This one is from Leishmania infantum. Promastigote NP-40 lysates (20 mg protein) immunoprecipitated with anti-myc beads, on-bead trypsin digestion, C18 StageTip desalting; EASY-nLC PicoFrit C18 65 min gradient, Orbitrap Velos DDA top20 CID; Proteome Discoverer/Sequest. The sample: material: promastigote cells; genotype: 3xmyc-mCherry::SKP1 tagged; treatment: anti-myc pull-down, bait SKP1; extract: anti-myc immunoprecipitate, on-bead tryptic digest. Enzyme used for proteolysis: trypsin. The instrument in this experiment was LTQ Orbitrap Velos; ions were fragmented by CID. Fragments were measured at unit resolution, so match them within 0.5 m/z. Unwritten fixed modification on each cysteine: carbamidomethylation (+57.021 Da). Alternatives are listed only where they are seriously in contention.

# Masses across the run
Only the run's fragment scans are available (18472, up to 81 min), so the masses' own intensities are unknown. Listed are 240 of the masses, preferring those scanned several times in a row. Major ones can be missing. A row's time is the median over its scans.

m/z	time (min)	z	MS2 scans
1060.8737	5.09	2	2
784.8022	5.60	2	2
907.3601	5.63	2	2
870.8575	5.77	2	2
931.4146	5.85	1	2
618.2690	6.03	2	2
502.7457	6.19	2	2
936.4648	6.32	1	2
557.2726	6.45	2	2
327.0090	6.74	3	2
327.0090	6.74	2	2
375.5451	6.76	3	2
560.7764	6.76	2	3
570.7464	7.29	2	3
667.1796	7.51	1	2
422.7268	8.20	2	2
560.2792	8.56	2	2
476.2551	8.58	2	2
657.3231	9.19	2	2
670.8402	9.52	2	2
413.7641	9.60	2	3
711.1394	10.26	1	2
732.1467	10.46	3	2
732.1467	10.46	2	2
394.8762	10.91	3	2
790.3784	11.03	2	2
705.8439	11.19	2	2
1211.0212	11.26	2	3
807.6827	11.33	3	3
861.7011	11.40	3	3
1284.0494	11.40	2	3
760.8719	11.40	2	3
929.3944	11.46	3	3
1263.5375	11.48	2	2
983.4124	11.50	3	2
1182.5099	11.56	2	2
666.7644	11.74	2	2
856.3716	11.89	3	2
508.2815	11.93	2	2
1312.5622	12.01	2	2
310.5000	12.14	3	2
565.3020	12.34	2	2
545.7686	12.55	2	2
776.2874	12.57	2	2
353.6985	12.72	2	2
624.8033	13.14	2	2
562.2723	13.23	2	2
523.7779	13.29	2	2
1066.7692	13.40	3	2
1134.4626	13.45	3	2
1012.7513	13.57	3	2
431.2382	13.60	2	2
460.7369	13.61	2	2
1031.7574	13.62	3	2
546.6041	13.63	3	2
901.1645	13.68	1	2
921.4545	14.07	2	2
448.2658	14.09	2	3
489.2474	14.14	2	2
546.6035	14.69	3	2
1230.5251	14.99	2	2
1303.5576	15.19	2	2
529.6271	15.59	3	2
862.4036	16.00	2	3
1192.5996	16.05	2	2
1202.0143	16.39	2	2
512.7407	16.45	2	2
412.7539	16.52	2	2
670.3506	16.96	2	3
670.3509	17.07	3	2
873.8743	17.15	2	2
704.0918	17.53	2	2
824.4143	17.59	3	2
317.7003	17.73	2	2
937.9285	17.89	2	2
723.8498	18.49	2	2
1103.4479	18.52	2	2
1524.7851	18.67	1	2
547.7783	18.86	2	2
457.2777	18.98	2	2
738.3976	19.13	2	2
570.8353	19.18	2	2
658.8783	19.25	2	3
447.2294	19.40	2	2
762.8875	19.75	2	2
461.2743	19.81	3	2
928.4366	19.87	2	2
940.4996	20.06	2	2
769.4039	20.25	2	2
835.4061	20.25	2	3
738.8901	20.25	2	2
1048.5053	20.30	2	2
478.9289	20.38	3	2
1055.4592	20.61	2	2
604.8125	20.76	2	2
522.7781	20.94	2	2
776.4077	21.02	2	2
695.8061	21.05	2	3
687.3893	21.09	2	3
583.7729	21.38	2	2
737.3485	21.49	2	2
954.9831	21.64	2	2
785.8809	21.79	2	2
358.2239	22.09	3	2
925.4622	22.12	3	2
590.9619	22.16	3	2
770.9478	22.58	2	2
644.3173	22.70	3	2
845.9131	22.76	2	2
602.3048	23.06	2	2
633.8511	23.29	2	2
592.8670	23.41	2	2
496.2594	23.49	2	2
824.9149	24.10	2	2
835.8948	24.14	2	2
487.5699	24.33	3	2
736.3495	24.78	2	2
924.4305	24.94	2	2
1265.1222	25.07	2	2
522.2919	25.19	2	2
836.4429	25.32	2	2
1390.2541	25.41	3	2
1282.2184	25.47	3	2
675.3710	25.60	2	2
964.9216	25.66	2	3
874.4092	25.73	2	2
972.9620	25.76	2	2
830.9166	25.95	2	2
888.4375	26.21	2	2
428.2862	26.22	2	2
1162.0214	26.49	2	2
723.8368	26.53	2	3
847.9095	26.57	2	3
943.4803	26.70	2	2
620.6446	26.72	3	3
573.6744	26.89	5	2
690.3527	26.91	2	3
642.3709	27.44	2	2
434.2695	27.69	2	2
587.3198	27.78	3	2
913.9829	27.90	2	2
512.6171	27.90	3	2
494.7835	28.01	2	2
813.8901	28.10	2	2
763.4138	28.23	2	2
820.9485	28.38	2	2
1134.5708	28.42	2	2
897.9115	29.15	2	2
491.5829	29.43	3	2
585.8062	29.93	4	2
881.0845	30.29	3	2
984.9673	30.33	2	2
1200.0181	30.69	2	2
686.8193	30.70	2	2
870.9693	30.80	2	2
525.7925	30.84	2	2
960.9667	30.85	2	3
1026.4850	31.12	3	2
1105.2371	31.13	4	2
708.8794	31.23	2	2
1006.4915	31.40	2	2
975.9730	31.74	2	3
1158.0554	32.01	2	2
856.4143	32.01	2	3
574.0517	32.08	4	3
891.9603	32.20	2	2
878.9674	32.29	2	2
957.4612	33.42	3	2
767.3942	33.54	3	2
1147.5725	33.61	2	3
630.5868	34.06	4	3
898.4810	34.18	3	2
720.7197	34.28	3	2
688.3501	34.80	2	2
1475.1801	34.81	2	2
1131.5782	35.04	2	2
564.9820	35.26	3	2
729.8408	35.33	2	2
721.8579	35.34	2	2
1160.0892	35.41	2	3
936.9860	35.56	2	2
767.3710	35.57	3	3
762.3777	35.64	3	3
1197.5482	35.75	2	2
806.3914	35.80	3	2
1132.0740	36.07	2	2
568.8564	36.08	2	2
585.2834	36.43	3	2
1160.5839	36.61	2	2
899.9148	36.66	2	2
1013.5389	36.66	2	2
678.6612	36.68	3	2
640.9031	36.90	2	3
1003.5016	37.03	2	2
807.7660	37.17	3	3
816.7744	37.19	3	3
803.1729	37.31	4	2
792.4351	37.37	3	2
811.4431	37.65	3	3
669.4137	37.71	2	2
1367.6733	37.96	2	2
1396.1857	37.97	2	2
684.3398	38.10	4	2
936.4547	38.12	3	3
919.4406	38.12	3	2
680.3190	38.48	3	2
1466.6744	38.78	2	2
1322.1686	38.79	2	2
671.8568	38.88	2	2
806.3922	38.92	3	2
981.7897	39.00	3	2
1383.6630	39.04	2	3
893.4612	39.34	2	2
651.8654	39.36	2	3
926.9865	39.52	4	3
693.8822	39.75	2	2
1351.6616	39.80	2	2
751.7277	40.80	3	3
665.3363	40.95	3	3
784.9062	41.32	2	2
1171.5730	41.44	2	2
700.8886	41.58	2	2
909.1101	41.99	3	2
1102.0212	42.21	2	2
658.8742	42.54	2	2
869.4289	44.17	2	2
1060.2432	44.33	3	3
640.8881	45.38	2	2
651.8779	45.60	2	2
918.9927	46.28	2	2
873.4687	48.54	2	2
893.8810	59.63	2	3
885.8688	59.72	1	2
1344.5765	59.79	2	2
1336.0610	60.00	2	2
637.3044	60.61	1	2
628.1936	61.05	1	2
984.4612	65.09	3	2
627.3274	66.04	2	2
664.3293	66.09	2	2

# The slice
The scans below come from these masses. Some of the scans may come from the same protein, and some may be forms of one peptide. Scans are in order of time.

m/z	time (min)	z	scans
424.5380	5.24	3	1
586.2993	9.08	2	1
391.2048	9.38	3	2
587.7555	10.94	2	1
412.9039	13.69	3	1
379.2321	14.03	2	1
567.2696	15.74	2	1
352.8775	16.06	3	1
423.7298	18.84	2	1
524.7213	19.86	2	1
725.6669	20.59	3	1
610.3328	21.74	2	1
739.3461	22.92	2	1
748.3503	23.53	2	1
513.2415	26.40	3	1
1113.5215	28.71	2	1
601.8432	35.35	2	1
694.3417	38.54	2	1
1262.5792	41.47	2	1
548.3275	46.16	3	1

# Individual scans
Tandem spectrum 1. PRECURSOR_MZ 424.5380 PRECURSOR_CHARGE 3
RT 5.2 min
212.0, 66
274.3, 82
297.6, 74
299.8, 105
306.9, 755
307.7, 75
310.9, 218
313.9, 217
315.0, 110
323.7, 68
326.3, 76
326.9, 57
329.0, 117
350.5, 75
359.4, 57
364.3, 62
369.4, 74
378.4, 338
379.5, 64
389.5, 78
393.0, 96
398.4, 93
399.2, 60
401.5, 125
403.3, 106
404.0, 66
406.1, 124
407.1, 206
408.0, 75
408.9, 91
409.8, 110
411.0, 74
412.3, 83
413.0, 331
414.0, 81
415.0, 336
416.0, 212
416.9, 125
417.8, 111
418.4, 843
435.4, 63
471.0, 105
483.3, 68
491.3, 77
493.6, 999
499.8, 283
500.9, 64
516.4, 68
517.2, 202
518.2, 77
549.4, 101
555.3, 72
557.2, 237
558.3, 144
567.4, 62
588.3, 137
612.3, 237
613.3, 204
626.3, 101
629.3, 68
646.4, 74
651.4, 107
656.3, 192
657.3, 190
Annotation: 274.3 [y2] | 403.3 [y3] | 517.2 [y4] | 646.4 [y5] | 323.7 [y5^2] | 555.3 [b5] | 626.3 [b6] | 313.9 [b6^2] | 378.4 [b7^2] | 435.4 [b8^2] | 499.8 [b9^2] | 549.4 [b10^2] | 518.2 [y4 iso1]
Top hit: DRPEGAENEVR, probability 0.99
Protein: Alba_-_putative (LINF_340031800, A0A6L0XNY9)

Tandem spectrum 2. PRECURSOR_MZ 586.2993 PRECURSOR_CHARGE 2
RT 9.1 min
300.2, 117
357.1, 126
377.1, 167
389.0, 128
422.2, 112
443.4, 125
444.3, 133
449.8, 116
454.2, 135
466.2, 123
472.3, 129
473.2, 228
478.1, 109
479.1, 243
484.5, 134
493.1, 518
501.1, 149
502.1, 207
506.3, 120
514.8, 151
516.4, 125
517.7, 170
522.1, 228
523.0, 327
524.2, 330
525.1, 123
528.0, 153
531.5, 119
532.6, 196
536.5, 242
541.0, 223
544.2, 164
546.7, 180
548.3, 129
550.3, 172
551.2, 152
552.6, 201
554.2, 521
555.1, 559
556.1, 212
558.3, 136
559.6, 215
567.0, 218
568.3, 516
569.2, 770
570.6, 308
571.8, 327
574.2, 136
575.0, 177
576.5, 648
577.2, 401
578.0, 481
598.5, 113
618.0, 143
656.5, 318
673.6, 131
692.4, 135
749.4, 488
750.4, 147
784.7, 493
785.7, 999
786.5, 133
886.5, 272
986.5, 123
Annotation: 886.5 [y8] | 472.3 [b5] | 454.2 [b5-H2O] | 577.2 [parent-H2O^2]
Top hit: VSVGESEHISK, probability 0.90
Protein: Cullin-like_protein-like_protein (LINF_240029100, A0A6L0XQK8)

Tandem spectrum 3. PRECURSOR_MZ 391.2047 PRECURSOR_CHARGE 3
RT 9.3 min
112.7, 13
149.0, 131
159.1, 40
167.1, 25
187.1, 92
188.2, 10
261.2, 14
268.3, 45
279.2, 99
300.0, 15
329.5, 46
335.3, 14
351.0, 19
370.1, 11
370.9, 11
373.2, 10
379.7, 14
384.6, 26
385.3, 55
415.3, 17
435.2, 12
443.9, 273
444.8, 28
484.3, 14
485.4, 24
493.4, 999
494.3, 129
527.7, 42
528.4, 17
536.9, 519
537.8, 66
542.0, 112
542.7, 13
Annotation: 443.9 [y8^2] | 493.4 [y9^2] | 536.9 [y10^2] | 187.1 [b2] | 268.3 [b3-H2O] | 159.1 [a2] | 385.3 [parent-H2O^3]
Top hit: VSVGESEHISK, probability 0.99
Protein: Cullin-like_protein-like_protein (LINF_240029100, A0A6L0XQK8)

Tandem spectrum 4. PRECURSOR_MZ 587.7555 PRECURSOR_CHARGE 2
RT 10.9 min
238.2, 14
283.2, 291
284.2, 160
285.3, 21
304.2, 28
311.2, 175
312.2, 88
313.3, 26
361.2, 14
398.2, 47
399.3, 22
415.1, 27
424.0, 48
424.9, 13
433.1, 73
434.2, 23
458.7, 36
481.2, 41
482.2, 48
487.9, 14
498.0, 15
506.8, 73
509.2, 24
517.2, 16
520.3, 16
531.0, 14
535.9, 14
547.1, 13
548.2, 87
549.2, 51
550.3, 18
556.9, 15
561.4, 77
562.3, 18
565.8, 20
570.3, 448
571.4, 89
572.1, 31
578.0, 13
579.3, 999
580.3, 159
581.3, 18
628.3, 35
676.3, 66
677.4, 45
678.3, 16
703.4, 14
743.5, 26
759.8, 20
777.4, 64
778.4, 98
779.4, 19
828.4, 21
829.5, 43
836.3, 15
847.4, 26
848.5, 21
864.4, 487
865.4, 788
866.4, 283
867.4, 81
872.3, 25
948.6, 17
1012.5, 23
Annotation: 304.2 [y2] | 548.2 [y4] | 676.3 [y5] | 777.4 [y6] | 864.4 [y7] | 311.2 [b2] | 398.2 [b3] | 847.4 [y7-NH3] | 481.2 [b4-H2O] | 283.2 [a2]
Top hit: YFSTQDEER, probability 0.99
Protein: Cullin-like_protein-like_protein (LINF_240029100, A0A6L0XQK8)

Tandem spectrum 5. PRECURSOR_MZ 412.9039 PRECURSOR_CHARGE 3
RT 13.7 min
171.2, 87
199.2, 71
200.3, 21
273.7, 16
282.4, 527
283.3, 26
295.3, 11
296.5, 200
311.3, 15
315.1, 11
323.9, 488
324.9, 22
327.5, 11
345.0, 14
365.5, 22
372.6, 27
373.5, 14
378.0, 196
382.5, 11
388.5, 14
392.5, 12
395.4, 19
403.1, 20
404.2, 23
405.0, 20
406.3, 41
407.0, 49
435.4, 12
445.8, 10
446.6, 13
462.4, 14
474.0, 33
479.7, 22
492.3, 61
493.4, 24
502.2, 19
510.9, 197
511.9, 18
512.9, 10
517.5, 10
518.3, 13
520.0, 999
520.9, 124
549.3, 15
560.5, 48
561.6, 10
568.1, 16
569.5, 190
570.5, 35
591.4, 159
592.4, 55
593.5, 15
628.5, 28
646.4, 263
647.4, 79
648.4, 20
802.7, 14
Annotation: 646.4 [y6] | 323.9 [y6^2] | 520.0 [y10^2] | 569.5 [y11^2] | 199.2 [b2] | 492.3 [b5] | 591.4 [b6] | 296.5 [b6^2] | 510.9 [y10-H2O^2] | 171.2 [a2] | 493.4 [b5 iso1] | 592.4 [b6 iso1] | 647.4 [y6 iso1]
Top hit: VVVHGVPSDVTK, probability 0.99
Protein: RNA-binding_protein_-_putative (LINF_270028100, A0A6L0XM44)

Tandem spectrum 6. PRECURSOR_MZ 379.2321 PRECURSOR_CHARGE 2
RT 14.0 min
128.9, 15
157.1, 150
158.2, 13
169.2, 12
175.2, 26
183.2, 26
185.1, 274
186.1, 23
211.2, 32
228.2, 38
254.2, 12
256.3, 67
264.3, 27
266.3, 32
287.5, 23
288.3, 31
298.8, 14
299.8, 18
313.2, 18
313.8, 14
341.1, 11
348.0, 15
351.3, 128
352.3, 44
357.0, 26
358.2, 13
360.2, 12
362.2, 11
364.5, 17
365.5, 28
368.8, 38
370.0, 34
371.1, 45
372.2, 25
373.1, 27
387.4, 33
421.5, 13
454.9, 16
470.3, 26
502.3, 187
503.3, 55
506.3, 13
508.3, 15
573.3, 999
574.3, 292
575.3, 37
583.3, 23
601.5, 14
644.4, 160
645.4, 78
Annotation: 175.2 [y1] | 288.3 [y2] | 387.4 [y3] | 502.3 [y4] | 573.3 [y5] | 644.4 [y6] | 185.1 [b2] | 256.3 [b3] | 470.3 [b5] | 583.3 [b6] | 228.2 [a3] | 157.1 [y1-H2O or a2] | 503.3 [y4 iso1] | 574.3 [y5 iso1] | 645.4 [y6 iso1]
Top hit: IAADVLR, probability 0.98
Protein: Small ribosomal subunit protein eS1B (LinJ35.0510, A4IAU1) (or a close relative)

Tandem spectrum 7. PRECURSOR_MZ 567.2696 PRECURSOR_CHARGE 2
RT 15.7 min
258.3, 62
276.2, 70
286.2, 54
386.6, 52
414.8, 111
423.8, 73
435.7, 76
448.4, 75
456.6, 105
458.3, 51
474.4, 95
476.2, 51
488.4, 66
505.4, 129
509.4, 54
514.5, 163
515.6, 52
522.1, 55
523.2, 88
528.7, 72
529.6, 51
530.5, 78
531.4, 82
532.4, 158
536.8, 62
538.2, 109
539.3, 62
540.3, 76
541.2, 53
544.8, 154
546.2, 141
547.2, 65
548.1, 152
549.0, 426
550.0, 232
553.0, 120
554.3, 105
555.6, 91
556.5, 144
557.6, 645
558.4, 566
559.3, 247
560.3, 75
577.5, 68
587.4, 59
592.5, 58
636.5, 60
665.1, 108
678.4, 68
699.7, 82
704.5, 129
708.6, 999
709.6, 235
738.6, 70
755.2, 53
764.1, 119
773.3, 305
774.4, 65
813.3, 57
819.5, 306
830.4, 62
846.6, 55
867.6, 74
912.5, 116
Annotation: 488.4 [y4] | 476.2 [b4]
Top hit: CADEVADVVR, probability 0.90
Protein: Alpha/beta_hydrolase_family_-_putative (LINF_170012900, A0A6L0X1U8)

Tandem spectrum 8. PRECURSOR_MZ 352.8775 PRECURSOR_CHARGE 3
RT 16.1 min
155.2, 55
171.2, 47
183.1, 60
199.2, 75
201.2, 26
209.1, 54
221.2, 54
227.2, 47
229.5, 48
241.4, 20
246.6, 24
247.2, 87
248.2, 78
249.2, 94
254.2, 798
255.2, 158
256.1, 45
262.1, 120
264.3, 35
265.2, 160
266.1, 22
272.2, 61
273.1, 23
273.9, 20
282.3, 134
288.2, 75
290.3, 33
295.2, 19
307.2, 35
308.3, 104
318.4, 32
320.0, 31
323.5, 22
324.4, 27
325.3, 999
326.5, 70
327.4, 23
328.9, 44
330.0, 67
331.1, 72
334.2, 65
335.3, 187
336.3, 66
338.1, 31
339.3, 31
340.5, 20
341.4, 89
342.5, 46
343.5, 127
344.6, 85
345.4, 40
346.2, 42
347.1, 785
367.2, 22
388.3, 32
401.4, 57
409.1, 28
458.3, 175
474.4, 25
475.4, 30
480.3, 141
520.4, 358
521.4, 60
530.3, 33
Annotation: 288.2 [y2] | 530.3 [y4] | 347.1 [parent-H2O^3]
Top hit: QRIEELIR, probability 0.75
Protein: Cullin-like_protein-like_protein (LINF_240029100, A0A6L0XQK8), if the peptide is right

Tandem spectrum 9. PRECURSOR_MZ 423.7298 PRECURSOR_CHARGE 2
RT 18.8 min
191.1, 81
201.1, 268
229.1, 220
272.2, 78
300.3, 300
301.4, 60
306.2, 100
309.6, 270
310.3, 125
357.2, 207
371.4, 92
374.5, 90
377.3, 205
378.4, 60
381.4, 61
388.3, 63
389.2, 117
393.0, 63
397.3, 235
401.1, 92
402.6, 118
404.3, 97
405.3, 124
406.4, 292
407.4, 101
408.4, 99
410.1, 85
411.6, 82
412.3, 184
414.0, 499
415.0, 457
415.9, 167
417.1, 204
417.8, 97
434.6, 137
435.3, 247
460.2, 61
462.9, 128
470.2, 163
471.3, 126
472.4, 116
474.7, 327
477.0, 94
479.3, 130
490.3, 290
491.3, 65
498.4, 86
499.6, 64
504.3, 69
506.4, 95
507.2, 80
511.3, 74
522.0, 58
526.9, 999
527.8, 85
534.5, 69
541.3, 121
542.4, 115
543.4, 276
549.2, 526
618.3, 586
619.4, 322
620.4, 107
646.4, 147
Annotation: 306.2 [y2] | 377.3 [y3] | 490.3 [y4] | 618.3 [y5] | 229.1 [b2] | 357.2 [b3] | 470.2 [b4] | 541.3 [b5] | 201.1 [a2] | 378.4 [y3 iso1] | 491.3 [y4 iso1]
Top hit: DIQLAMR, probability 0.80
Protein: Histone_H3_-_putative (LINF_100016800, A0A6L0WKL6), if the peptide is right

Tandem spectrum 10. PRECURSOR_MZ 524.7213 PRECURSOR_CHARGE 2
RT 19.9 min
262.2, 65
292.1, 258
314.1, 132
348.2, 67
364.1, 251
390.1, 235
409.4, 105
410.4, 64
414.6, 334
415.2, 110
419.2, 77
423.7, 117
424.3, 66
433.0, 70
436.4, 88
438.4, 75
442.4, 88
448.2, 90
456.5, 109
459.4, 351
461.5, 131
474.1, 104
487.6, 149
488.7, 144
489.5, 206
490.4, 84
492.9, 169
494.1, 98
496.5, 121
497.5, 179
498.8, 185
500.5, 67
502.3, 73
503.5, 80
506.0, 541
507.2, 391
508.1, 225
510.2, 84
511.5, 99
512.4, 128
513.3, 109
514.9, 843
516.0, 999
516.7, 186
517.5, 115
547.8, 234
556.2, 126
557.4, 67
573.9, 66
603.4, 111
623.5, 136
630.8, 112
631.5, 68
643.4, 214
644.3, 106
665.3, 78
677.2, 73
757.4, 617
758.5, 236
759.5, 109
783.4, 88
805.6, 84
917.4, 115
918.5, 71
Annotation: 262.2 [y2] | 409.4 [y3] | 556.2 [y4] | 643.4 [y5] | 757.4 [y6] | 917.4 [y7] | 459.4 [y7^2] | 292.1 [b2] | 516.0 [parent-H2O^2] | 644.3 [y5 iso1] | 758.5 [y6 iso1] | 918.5 [y7 iso1]
Top hit: MCNSFFSR, probability 0.99
Protein: Cullin-like_protein-like_protein (LINF_240029100, A0A6L0XQK8)

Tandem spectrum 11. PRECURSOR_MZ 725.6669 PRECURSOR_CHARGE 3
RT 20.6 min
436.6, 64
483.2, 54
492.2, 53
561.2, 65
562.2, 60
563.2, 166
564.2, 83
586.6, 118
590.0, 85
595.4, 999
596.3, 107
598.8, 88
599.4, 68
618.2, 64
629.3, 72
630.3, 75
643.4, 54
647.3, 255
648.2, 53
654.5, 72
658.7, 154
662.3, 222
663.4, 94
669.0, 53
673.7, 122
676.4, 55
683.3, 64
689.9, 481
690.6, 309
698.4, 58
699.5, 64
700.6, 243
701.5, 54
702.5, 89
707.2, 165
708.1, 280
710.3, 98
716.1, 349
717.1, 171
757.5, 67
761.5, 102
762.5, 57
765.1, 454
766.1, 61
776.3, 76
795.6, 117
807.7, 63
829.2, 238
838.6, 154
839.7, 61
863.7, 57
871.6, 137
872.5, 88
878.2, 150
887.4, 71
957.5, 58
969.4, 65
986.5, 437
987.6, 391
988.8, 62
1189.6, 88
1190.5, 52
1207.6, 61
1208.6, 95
Annotation: 561.2 [y4] | 662.3 [y5] | 761.5 [y6] | 1189.6 [y10] | 595.4 [y10^2] | 700.6 [y12^2] | 765.1 [y13^2] | 829.2 [y14^2] | 647.3 [b6] | 776.3 [b7] | 986.5 [b9] | 708.1 [b13^2] | 757.5 [b14^2] | 629.3 [b6-H2O] | 630.3 [b6-NH3] | 648.2 [b6 iso1] | 663.4 [y5 iso1] | 762.5 [y6 iso1] | 1190.5 [y10 iso1]
Top hit: SNPGYQEPIPDSEVTEQER, probability 0.90
Protein: Alba_-_putative (LINF_340031800, A0A6L0XNY9)

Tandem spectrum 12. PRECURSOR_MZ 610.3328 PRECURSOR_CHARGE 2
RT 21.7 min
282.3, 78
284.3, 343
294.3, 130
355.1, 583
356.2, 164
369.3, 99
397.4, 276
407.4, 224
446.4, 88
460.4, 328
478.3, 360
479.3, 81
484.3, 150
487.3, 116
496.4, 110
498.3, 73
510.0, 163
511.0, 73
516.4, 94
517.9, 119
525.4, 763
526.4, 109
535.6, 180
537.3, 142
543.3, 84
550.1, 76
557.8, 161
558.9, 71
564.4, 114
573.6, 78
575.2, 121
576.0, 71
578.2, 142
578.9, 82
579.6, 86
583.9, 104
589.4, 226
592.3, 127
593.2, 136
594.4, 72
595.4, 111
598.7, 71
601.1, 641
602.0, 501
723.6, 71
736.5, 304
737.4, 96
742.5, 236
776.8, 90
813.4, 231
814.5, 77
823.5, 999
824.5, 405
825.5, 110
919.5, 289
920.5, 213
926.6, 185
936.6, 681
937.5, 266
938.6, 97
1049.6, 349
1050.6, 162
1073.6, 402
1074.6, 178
Annotation: 294.3 [y2] | 407.4 [y3] | 478.3 [y4] | 736.5 [y6] | 823.5 [y7] | 936.6 [y8] | 1049.6 [y9] | 525.4 [y9^2] | 284.3 [b3] | 397.4 [b4] | 484.3 [b5] | 742.5 [b7] | 813.4 [b8] | 926.6 [b9] | 1073.6 [b10] | 460.4 [y4-H2O] | 589.4 [y5-H2O] | 919.5 [y8-NH3] | 595.4 [b6-H2O] | 369.3 [a4] | 601.1 [parent-H2O^2] | 479.3 [y4 iso1] | 737.4 [y6 iso1] | 814.5 [b8 iso1] | 824.5 [y7 iso1] | 920.5 [y8-NH3 iso1] | 937.5 [y8 iso1] | 1050.6 [y9 iso1] | 1074.6 [b10 iso1]
Top hit: AVIISEEALM(ox)K, probability 0.99
Protein: Alanine--tRNA ligase (LINF_220021600, A0A6L0XDT5)

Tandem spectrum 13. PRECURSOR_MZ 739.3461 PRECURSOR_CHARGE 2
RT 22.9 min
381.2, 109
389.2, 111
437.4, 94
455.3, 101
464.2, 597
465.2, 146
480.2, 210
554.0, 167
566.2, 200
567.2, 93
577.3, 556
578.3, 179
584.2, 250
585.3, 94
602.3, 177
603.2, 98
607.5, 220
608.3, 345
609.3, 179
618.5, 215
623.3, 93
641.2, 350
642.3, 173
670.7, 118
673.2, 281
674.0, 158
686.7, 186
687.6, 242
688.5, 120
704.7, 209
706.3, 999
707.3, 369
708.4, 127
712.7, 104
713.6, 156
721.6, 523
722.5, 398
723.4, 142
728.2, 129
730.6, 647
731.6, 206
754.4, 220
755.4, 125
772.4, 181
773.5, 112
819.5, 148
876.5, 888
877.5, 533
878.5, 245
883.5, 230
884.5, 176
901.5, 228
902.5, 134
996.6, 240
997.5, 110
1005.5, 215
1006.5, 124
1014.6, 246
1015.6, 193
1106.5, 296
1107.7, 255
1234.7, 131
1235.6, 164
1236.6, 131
Annotation: 464.2 [y3] | 577.3 [y4] | 706.3 [y5] | 819.5 [y6] | 876.5 [y7] | 1005.5 [y8] | 1106.5 [y9] | 554.0 [y9^2] | 1235.6 [y10] | 618.5 [y10^2] | 602.3 [b5] | 772.4 [b7] | 901.5 [b8] | 1014.6 [b9] | 455.3 [b4-H2O] | 584.2 [b5-H2O] | 754.4 [b7-H2O] | 883.5 [b8-H2O] | 730.6 [parent-H2O^2] | 465.2 [y3 iso1] | 578.3 [y4 iso1] | 585.3 [b5-H2O iso1] | 707.3 [y5 iso1] | 755.4 [b7-H2O iso1] | 773.5 [b7 iso1] | 877.5 [y7 iso1] | 902.5 [b8 iso1] | 1006.5 [y8 iso1] | 1015.6 [b9 iso1] | 1107.7 [y9 iso1] | 1236.6 [y10 iso1]
Top hit: EIETEGLELCER, probability 0.99
Protein: Cullin-like_protein-like_protein (LINF_240029100, A0A6L0XQK8)

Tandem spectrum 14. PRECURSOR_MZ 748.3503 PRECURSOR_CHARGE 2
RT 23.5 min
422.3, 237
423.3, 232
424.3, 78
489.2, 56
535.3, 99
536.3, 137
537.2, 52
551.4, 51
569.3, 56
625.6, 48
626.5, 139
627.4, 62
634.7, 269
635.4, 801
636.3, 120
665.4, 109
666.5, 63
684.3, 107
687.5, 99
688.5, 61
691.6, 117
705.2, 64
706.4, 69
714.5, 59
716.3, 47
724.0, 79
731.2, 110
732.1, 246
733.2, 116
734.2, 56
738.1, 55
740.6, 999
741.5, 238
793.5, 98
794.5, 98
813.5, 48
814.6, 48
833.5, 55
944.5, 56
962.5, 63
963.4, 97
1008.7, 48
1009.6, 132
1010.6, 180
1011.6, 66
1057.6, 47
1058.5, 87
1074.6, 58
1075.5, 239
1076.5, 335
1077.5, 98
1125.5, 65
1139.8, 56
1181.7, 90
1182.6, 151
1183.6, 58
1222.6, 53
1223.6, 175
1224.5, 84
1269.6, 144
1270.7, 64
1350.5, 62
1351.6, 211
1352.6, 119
Annotation: 422.3 [y3] | 535.3 [y4] | 1074.6 [b10] | 944.5 [b9-NH3] | 1057.6 [b10-NH3]
Top hit: DLSGDSEQELFQK, probability 0.90
Protein: Cullin-like_protein-like_protein (LINF_240029100, A0A6L0XQK8)

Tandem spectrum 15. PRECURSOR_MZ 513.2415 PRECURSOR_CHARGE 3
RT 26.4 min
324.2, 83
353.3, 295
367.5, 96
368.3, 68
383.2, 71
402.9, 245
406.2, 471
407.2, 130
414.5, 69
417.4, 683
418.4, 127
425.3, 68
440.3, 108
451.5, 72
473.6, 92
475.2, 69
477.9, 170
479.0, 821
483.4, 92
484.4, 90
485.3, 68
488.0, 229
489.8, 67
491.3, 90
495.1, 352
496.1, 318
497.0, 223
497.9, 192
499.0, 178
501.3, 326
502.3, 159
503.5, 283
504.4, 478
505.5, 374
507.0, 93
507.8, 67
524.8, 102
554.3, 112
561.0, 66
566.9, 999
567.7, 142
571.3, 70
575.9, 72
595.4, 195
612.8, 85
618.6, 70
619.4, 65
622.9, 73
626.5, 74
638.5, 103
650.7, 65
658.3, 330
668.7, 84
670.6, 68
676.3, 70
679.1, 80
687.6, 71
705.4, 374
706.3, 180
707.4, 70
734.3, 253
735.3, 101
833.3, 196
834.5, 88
Annotation: 406.2 [y4] | 705.4 [y6] | 353.3 [y6^2] | 402.9 [y7^2] | 571.3 [b6] | 734.3 [b7] | 833.3 [b8] | 417.4 [b8^2] | 566.9 [b10^2] | 595.4 [b11^2] | 324.2 [b3-H2O] | 501.3 [b9-H2O^2 or y5-H2O] | 407.2 [y4 iso1] | 706.3 [y6 iso1] | 735.3 [b7 iso1] | 834.5 [b8 iso1]
Top hit: HGFDGGYVWLGDSK, probability 0.90
Protein: Large ribosomal subunit protein uL3m (LINF_290005200, A0A6L0XNB9)

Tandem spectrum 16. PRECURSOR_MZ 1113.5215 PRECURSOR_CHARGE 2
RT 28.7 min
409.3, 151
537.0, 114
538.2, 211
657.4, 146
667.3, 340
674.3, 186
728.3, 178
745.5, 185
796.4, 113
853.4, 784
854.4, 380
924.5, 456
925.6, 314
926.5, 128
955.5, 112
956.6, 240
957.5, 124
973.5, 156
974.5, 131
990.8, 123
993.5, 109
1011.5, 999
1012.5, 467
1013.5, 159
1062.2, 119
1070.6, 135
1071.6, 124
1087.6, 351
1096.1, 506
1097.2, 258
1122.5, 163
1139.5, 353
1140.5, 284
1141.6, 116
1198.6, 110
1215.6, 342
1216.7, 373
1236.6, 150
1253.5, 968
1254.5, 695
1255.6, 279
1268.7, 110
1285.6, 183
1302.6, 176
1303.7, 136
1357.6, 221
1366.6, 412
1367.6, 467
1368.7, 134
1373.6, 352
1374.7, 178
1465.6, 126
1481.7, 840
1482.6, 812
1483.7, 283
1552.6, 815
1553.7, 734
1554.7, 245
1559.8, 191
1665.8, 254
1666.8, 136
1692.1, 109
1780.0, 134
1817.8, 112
Annotation: 409.3 [y3] | 538.2 [y4] | 667.3 [y5] | 796.4 [y6] | 853.4 [y7] | 924.5 [y8] | 1011.5 [y9] | 1139.5 [y10] | 1253.5 [y11] | 1366.6 [y12] | 1481.7 [y13] | 1552.6 [y14] | 1665.8 [y15] | 1780.0 [y16] | 990.8 [y18^2] | 674.3 [b6] | 745.5 [b7] | 973.5 [b9] | 1087.6 [b10] | 1215.6 [b11] | 1302.6 [b12] | 1373.6 [b13] | 1559.8 [b15] | 1817.8 [b17] | 993.5 [y9-H2O] | 1122.5 [y10-NH3] | 1236.6 [y11-NH3] | 657.4 [b6-NH3] | 728.3 [b7-NH3] | 955.5 [b9-H2O] | 956.6 [b9-NH3] | 1070.6 [b10-NH3] | 1198.6 [b11-NH3] | 1285.6 [b12-NH3] | 854.4 [y7 iso1] | 925.6 [y8 iso1] | 957.5 [b9-NH3 iso1] | 1012.5 [y9 iso1] | 1140.5 [y10 iso1] | 1254.5 [y11 iso1] | 1303.7 [b12 iso1] | 1374.7 [b13 iso1] | 1482.6 [y13 iso1] | 1553.7 [y14 iso1] | 1666.8 [y15 iso1]
Top hit: VFEANLADLNQSAGEEEAYR, probability 0.99
Protein: Small ribosomal subunit protein eS1B (LinJ35.0510, A4IAU1) (or a close relative)

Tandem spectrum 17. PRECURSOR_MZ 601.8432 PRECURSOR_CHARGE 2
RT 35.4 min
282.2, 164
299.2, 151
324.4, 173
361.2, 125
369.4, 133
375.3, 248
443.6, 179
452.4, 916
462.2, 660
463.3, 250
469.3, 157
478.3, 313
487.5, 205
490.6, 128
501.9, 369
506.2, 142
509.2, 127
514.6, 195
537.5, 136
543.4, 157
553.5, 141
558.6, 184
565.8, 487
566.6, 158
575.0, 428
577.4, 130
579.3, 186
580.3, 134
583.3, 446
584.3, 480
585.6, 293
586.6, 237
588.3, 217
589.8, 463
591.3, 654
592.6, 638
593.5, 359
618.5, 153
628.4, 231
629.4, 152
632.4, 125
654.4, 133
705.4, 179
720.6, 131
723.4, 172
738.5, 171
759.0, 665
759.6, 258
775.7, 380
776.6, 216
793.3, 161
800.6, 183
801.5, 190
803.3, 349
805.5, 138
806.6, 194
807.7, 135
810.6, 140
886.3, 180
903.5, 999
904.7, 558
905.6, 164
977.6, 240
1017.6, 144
Annotation: 375.3 [y3] | 462.2 [y4] | 775.7 [y7] | 1017.6 [y9] | 299.2 [b3] | 628.4 [b6] | 282.2 [b3-NH3] | 723.4 [b7-H2O] | 592.6 [parent-H2O^2] | 463.3 [y4 iso1] | 776.6 [y7 iso1]
Top hit: NALESLLSVTR, probability 0.98
Protein: Hypothetical_protein_-_conserved (LINF_290009300, A0A6L0XIM5)

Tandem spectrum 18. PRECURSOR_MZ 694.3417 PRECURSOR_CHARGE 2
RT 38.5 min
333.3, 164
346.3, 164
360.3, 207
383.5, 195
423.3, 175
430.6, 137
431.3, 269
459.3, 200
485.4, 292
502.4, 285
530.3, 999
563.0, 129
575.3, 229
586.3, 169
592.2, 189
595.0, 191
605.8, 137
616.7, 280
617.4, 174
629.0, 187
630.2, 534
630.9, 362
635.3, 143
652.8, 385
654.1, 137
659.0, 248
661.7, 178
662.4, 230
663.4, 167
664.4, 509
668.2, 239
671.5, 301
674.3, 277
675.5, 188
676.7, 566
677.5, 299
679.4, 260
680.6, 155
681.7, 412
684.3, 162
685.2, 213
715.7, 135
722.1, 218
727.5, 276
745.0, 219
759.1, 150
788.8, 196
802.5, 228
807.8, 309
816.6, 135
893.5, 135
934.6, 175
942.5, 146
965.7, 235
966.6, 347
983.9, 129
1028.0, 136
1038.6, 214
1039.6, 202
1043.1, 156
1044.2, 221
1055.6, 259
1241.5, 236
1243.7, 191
Annotation: 333.3 [y2] | 575.3 [y4] | 802.5 [y6] | 965.7 [y7] | 630.2 [y9^2] | 423.3 [b4] | 586.3 [b5] | 942.5 [b8] | 1055.6 [b9] | 1241.5 [b10] | 1038.6 [b9-NH3]
Top hit: GAFM(ox)YLNELWK, probability 0.98
Protein: Ribosomal protein L15 (LINF_300042300, A4I656)

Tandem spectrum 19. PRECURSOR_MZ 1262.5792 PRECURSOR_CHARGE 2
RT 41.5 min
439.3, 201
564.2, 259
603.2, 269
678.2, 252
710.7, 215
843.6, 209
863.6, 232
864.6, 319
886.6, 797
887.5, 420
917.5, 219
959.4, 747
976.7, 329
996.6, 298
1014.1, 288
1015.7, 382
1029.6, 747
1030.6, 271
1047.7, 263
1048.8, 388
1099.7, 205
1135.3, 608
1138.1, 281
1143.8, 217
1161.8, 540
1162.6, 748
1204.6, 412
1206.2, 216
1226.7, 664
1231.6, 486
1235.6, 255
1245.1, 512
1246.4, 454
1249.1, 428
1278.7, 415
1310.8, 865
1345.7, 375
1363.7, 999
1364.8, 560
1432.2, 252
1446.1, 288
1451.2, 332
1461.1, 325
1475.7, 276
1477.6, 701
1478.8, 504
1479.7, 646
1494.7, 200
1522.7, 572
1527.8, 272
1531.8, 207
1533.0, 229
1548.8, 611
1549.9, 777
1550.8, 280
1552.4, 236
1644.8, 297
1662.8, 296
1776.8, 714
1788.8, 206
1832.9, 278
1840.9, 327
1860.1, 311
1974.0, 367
Annotation: 886.6 [y7] | 1363.7 [y11] | 1477.6 [y12] | 1548.8 [y13] | 1776.8 [y15] | 564.2 [b5] | 863.6 [b8] | 976.7 [b9] | 1047.7 [b10] | 996.6 [y8-H2O] | 1531.8 [y13-NH3] | 1644.8 [y14-NH3] | 1029.6 [b10-H2O] | 1840.9 [b17-H2O] | 1161.8 [y9 or b11] | 887.5 [y7 iso1] | 1030.6 [b10-H2O iso1] | 1364.8 [y11 iso1] | 1478.8 [y12 iso1] | 1533.0 [y13-NH3 iso1]
Top hit: ADFETLADLANSDFQGYNTFER, probability 0.90
Protein: Cullin-like_protein-like_protein (LINF_240029100, A0A6L0XQK8)

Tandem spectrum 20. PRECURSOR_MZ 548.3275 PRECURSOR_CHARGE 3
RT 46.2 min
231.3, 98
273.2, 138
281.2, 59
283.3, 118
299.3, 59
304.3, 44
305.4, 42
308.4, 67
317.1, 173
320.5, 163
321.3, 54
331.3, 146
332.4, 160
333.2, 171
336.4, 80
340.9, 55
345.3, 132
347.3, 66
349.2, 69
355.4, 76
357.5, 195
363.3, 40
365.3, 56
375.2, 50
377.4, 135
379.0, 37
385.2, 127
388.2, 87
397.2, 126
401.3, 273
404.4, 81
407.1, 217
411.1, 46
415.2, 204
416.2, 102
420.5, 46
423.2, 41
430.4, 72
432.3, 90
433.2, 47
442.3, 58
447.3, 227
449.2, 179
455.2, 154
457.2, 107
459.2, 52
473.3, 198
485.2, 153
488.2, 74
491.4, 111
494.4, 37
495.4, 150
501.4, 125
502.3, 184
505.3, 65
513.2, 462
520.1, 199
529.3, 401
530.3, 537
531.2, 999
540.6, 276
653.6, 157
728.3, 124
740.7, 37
Annotation: nothing assigned
Top hit: unknown

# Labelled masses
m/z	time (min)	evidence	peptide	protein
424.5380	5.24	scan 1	DRPEGAENEVR	Alba_-_putative (A0A6L0XNY9)
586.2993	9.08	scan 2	VSVGESEHISK	Cullin-like_protein-like_protein (A0A6L0XQK8)
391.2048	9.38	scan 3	VSVGESEHISK	Cullin-like_protein-like_protein (A0A6L0XQK8)
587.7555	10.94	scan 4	YFSTQDEER	Cullin-like_protein-like_protein (A0A6L0XQK8)
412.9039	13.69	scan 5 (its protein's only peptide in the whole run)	VVVHGVPSDVTK	RNA-binding_protein_-_putative (A0A6L0XM44) (rests on one peptide)
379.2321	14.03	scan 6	IAADVLR	LinJ35.0510 (or a close relative)
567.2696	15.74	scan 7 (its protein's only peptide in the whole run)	CADEVADVVR	Alpha/beta_hydrolase_family_-_putative (A0A6L0X1U8) (rests on one peptide)
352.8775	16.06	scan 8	QRIEELIR (uncertain)	Cullin-like_protein-like_protein (A0A6L0XQK8), if the peptide is right
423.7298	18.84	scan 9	DIQLAMR (uncertain)	Histone_H3_-_putative (A0A6L0WKL6), if the peptide is right
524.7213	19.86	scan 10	MCNSFFSR	Cullin-like_protein-like_protein (A0A6L0XQK8)
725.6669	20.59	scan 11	SNPGYQEPIPDSEVTEQER	Alba_-_putative (A0A6L0XNY9)
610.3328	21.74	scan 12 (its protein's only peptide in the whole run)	AVIISEEALM(ox)K	Alanine--tRNA ligase (A0A6L0XDT5) (rests on one peptide)
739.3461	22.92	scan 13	EIETEGLELCER	Cullin-like_protein-like_protein (A0A6L0XQK8)
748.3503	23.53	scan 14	DLSGDSEQELFQK	Cullin-like_protein-like_protein (A0A6L0XQK8)
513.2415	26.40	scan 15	HGFDGGYVWLGDSK	Large ribosomal subunit protein uL3m (A0A6L0XNB9)
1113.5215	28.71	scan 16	VFEANLADLNQSAGEEEAYR	LinJ35.0510 (or a close relative)
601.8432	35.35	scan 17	NALESLLSVTR	Hypothetical_protein_-_conserved (A0A6L0XIM5)
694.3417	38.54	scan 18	GAFM(ox)YLNELWK	Ribosomal protein L15 (A4I656)
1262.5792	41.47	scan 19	ADFETLADLANSDFQGYNTFER	Cullin-like_protein-like_protein (A0A6L0XQK8)
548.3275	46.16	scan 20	unknown	-

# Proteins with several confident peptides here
- Scans 1 and 11: 2 peptides of Alba_-_putative (LINF_340031800, A0A6L0XNY9). These scans cover residues 21-31 and 135-153 of its 198 residues.
- Scans 2, 3, 4, 10, 13, 14 and 19: 6 peptides of Cullin-like_protein-like_protein (LINF_240029100, A0A6L0XQK8). These scans cover residues 14-35, 83-95, 243-251, 291-298, 313-324 and 659-669 of its 744 residues. Scan 8 may belong here too.
- Scans 6 and 16: 2 peptides of Small ribosomal subunit protein eS1B (LinJ35.0510, A4IAU1). These scans cover residues 57-63 and 66-85 of its 264 residues. Each could also come from a close relative.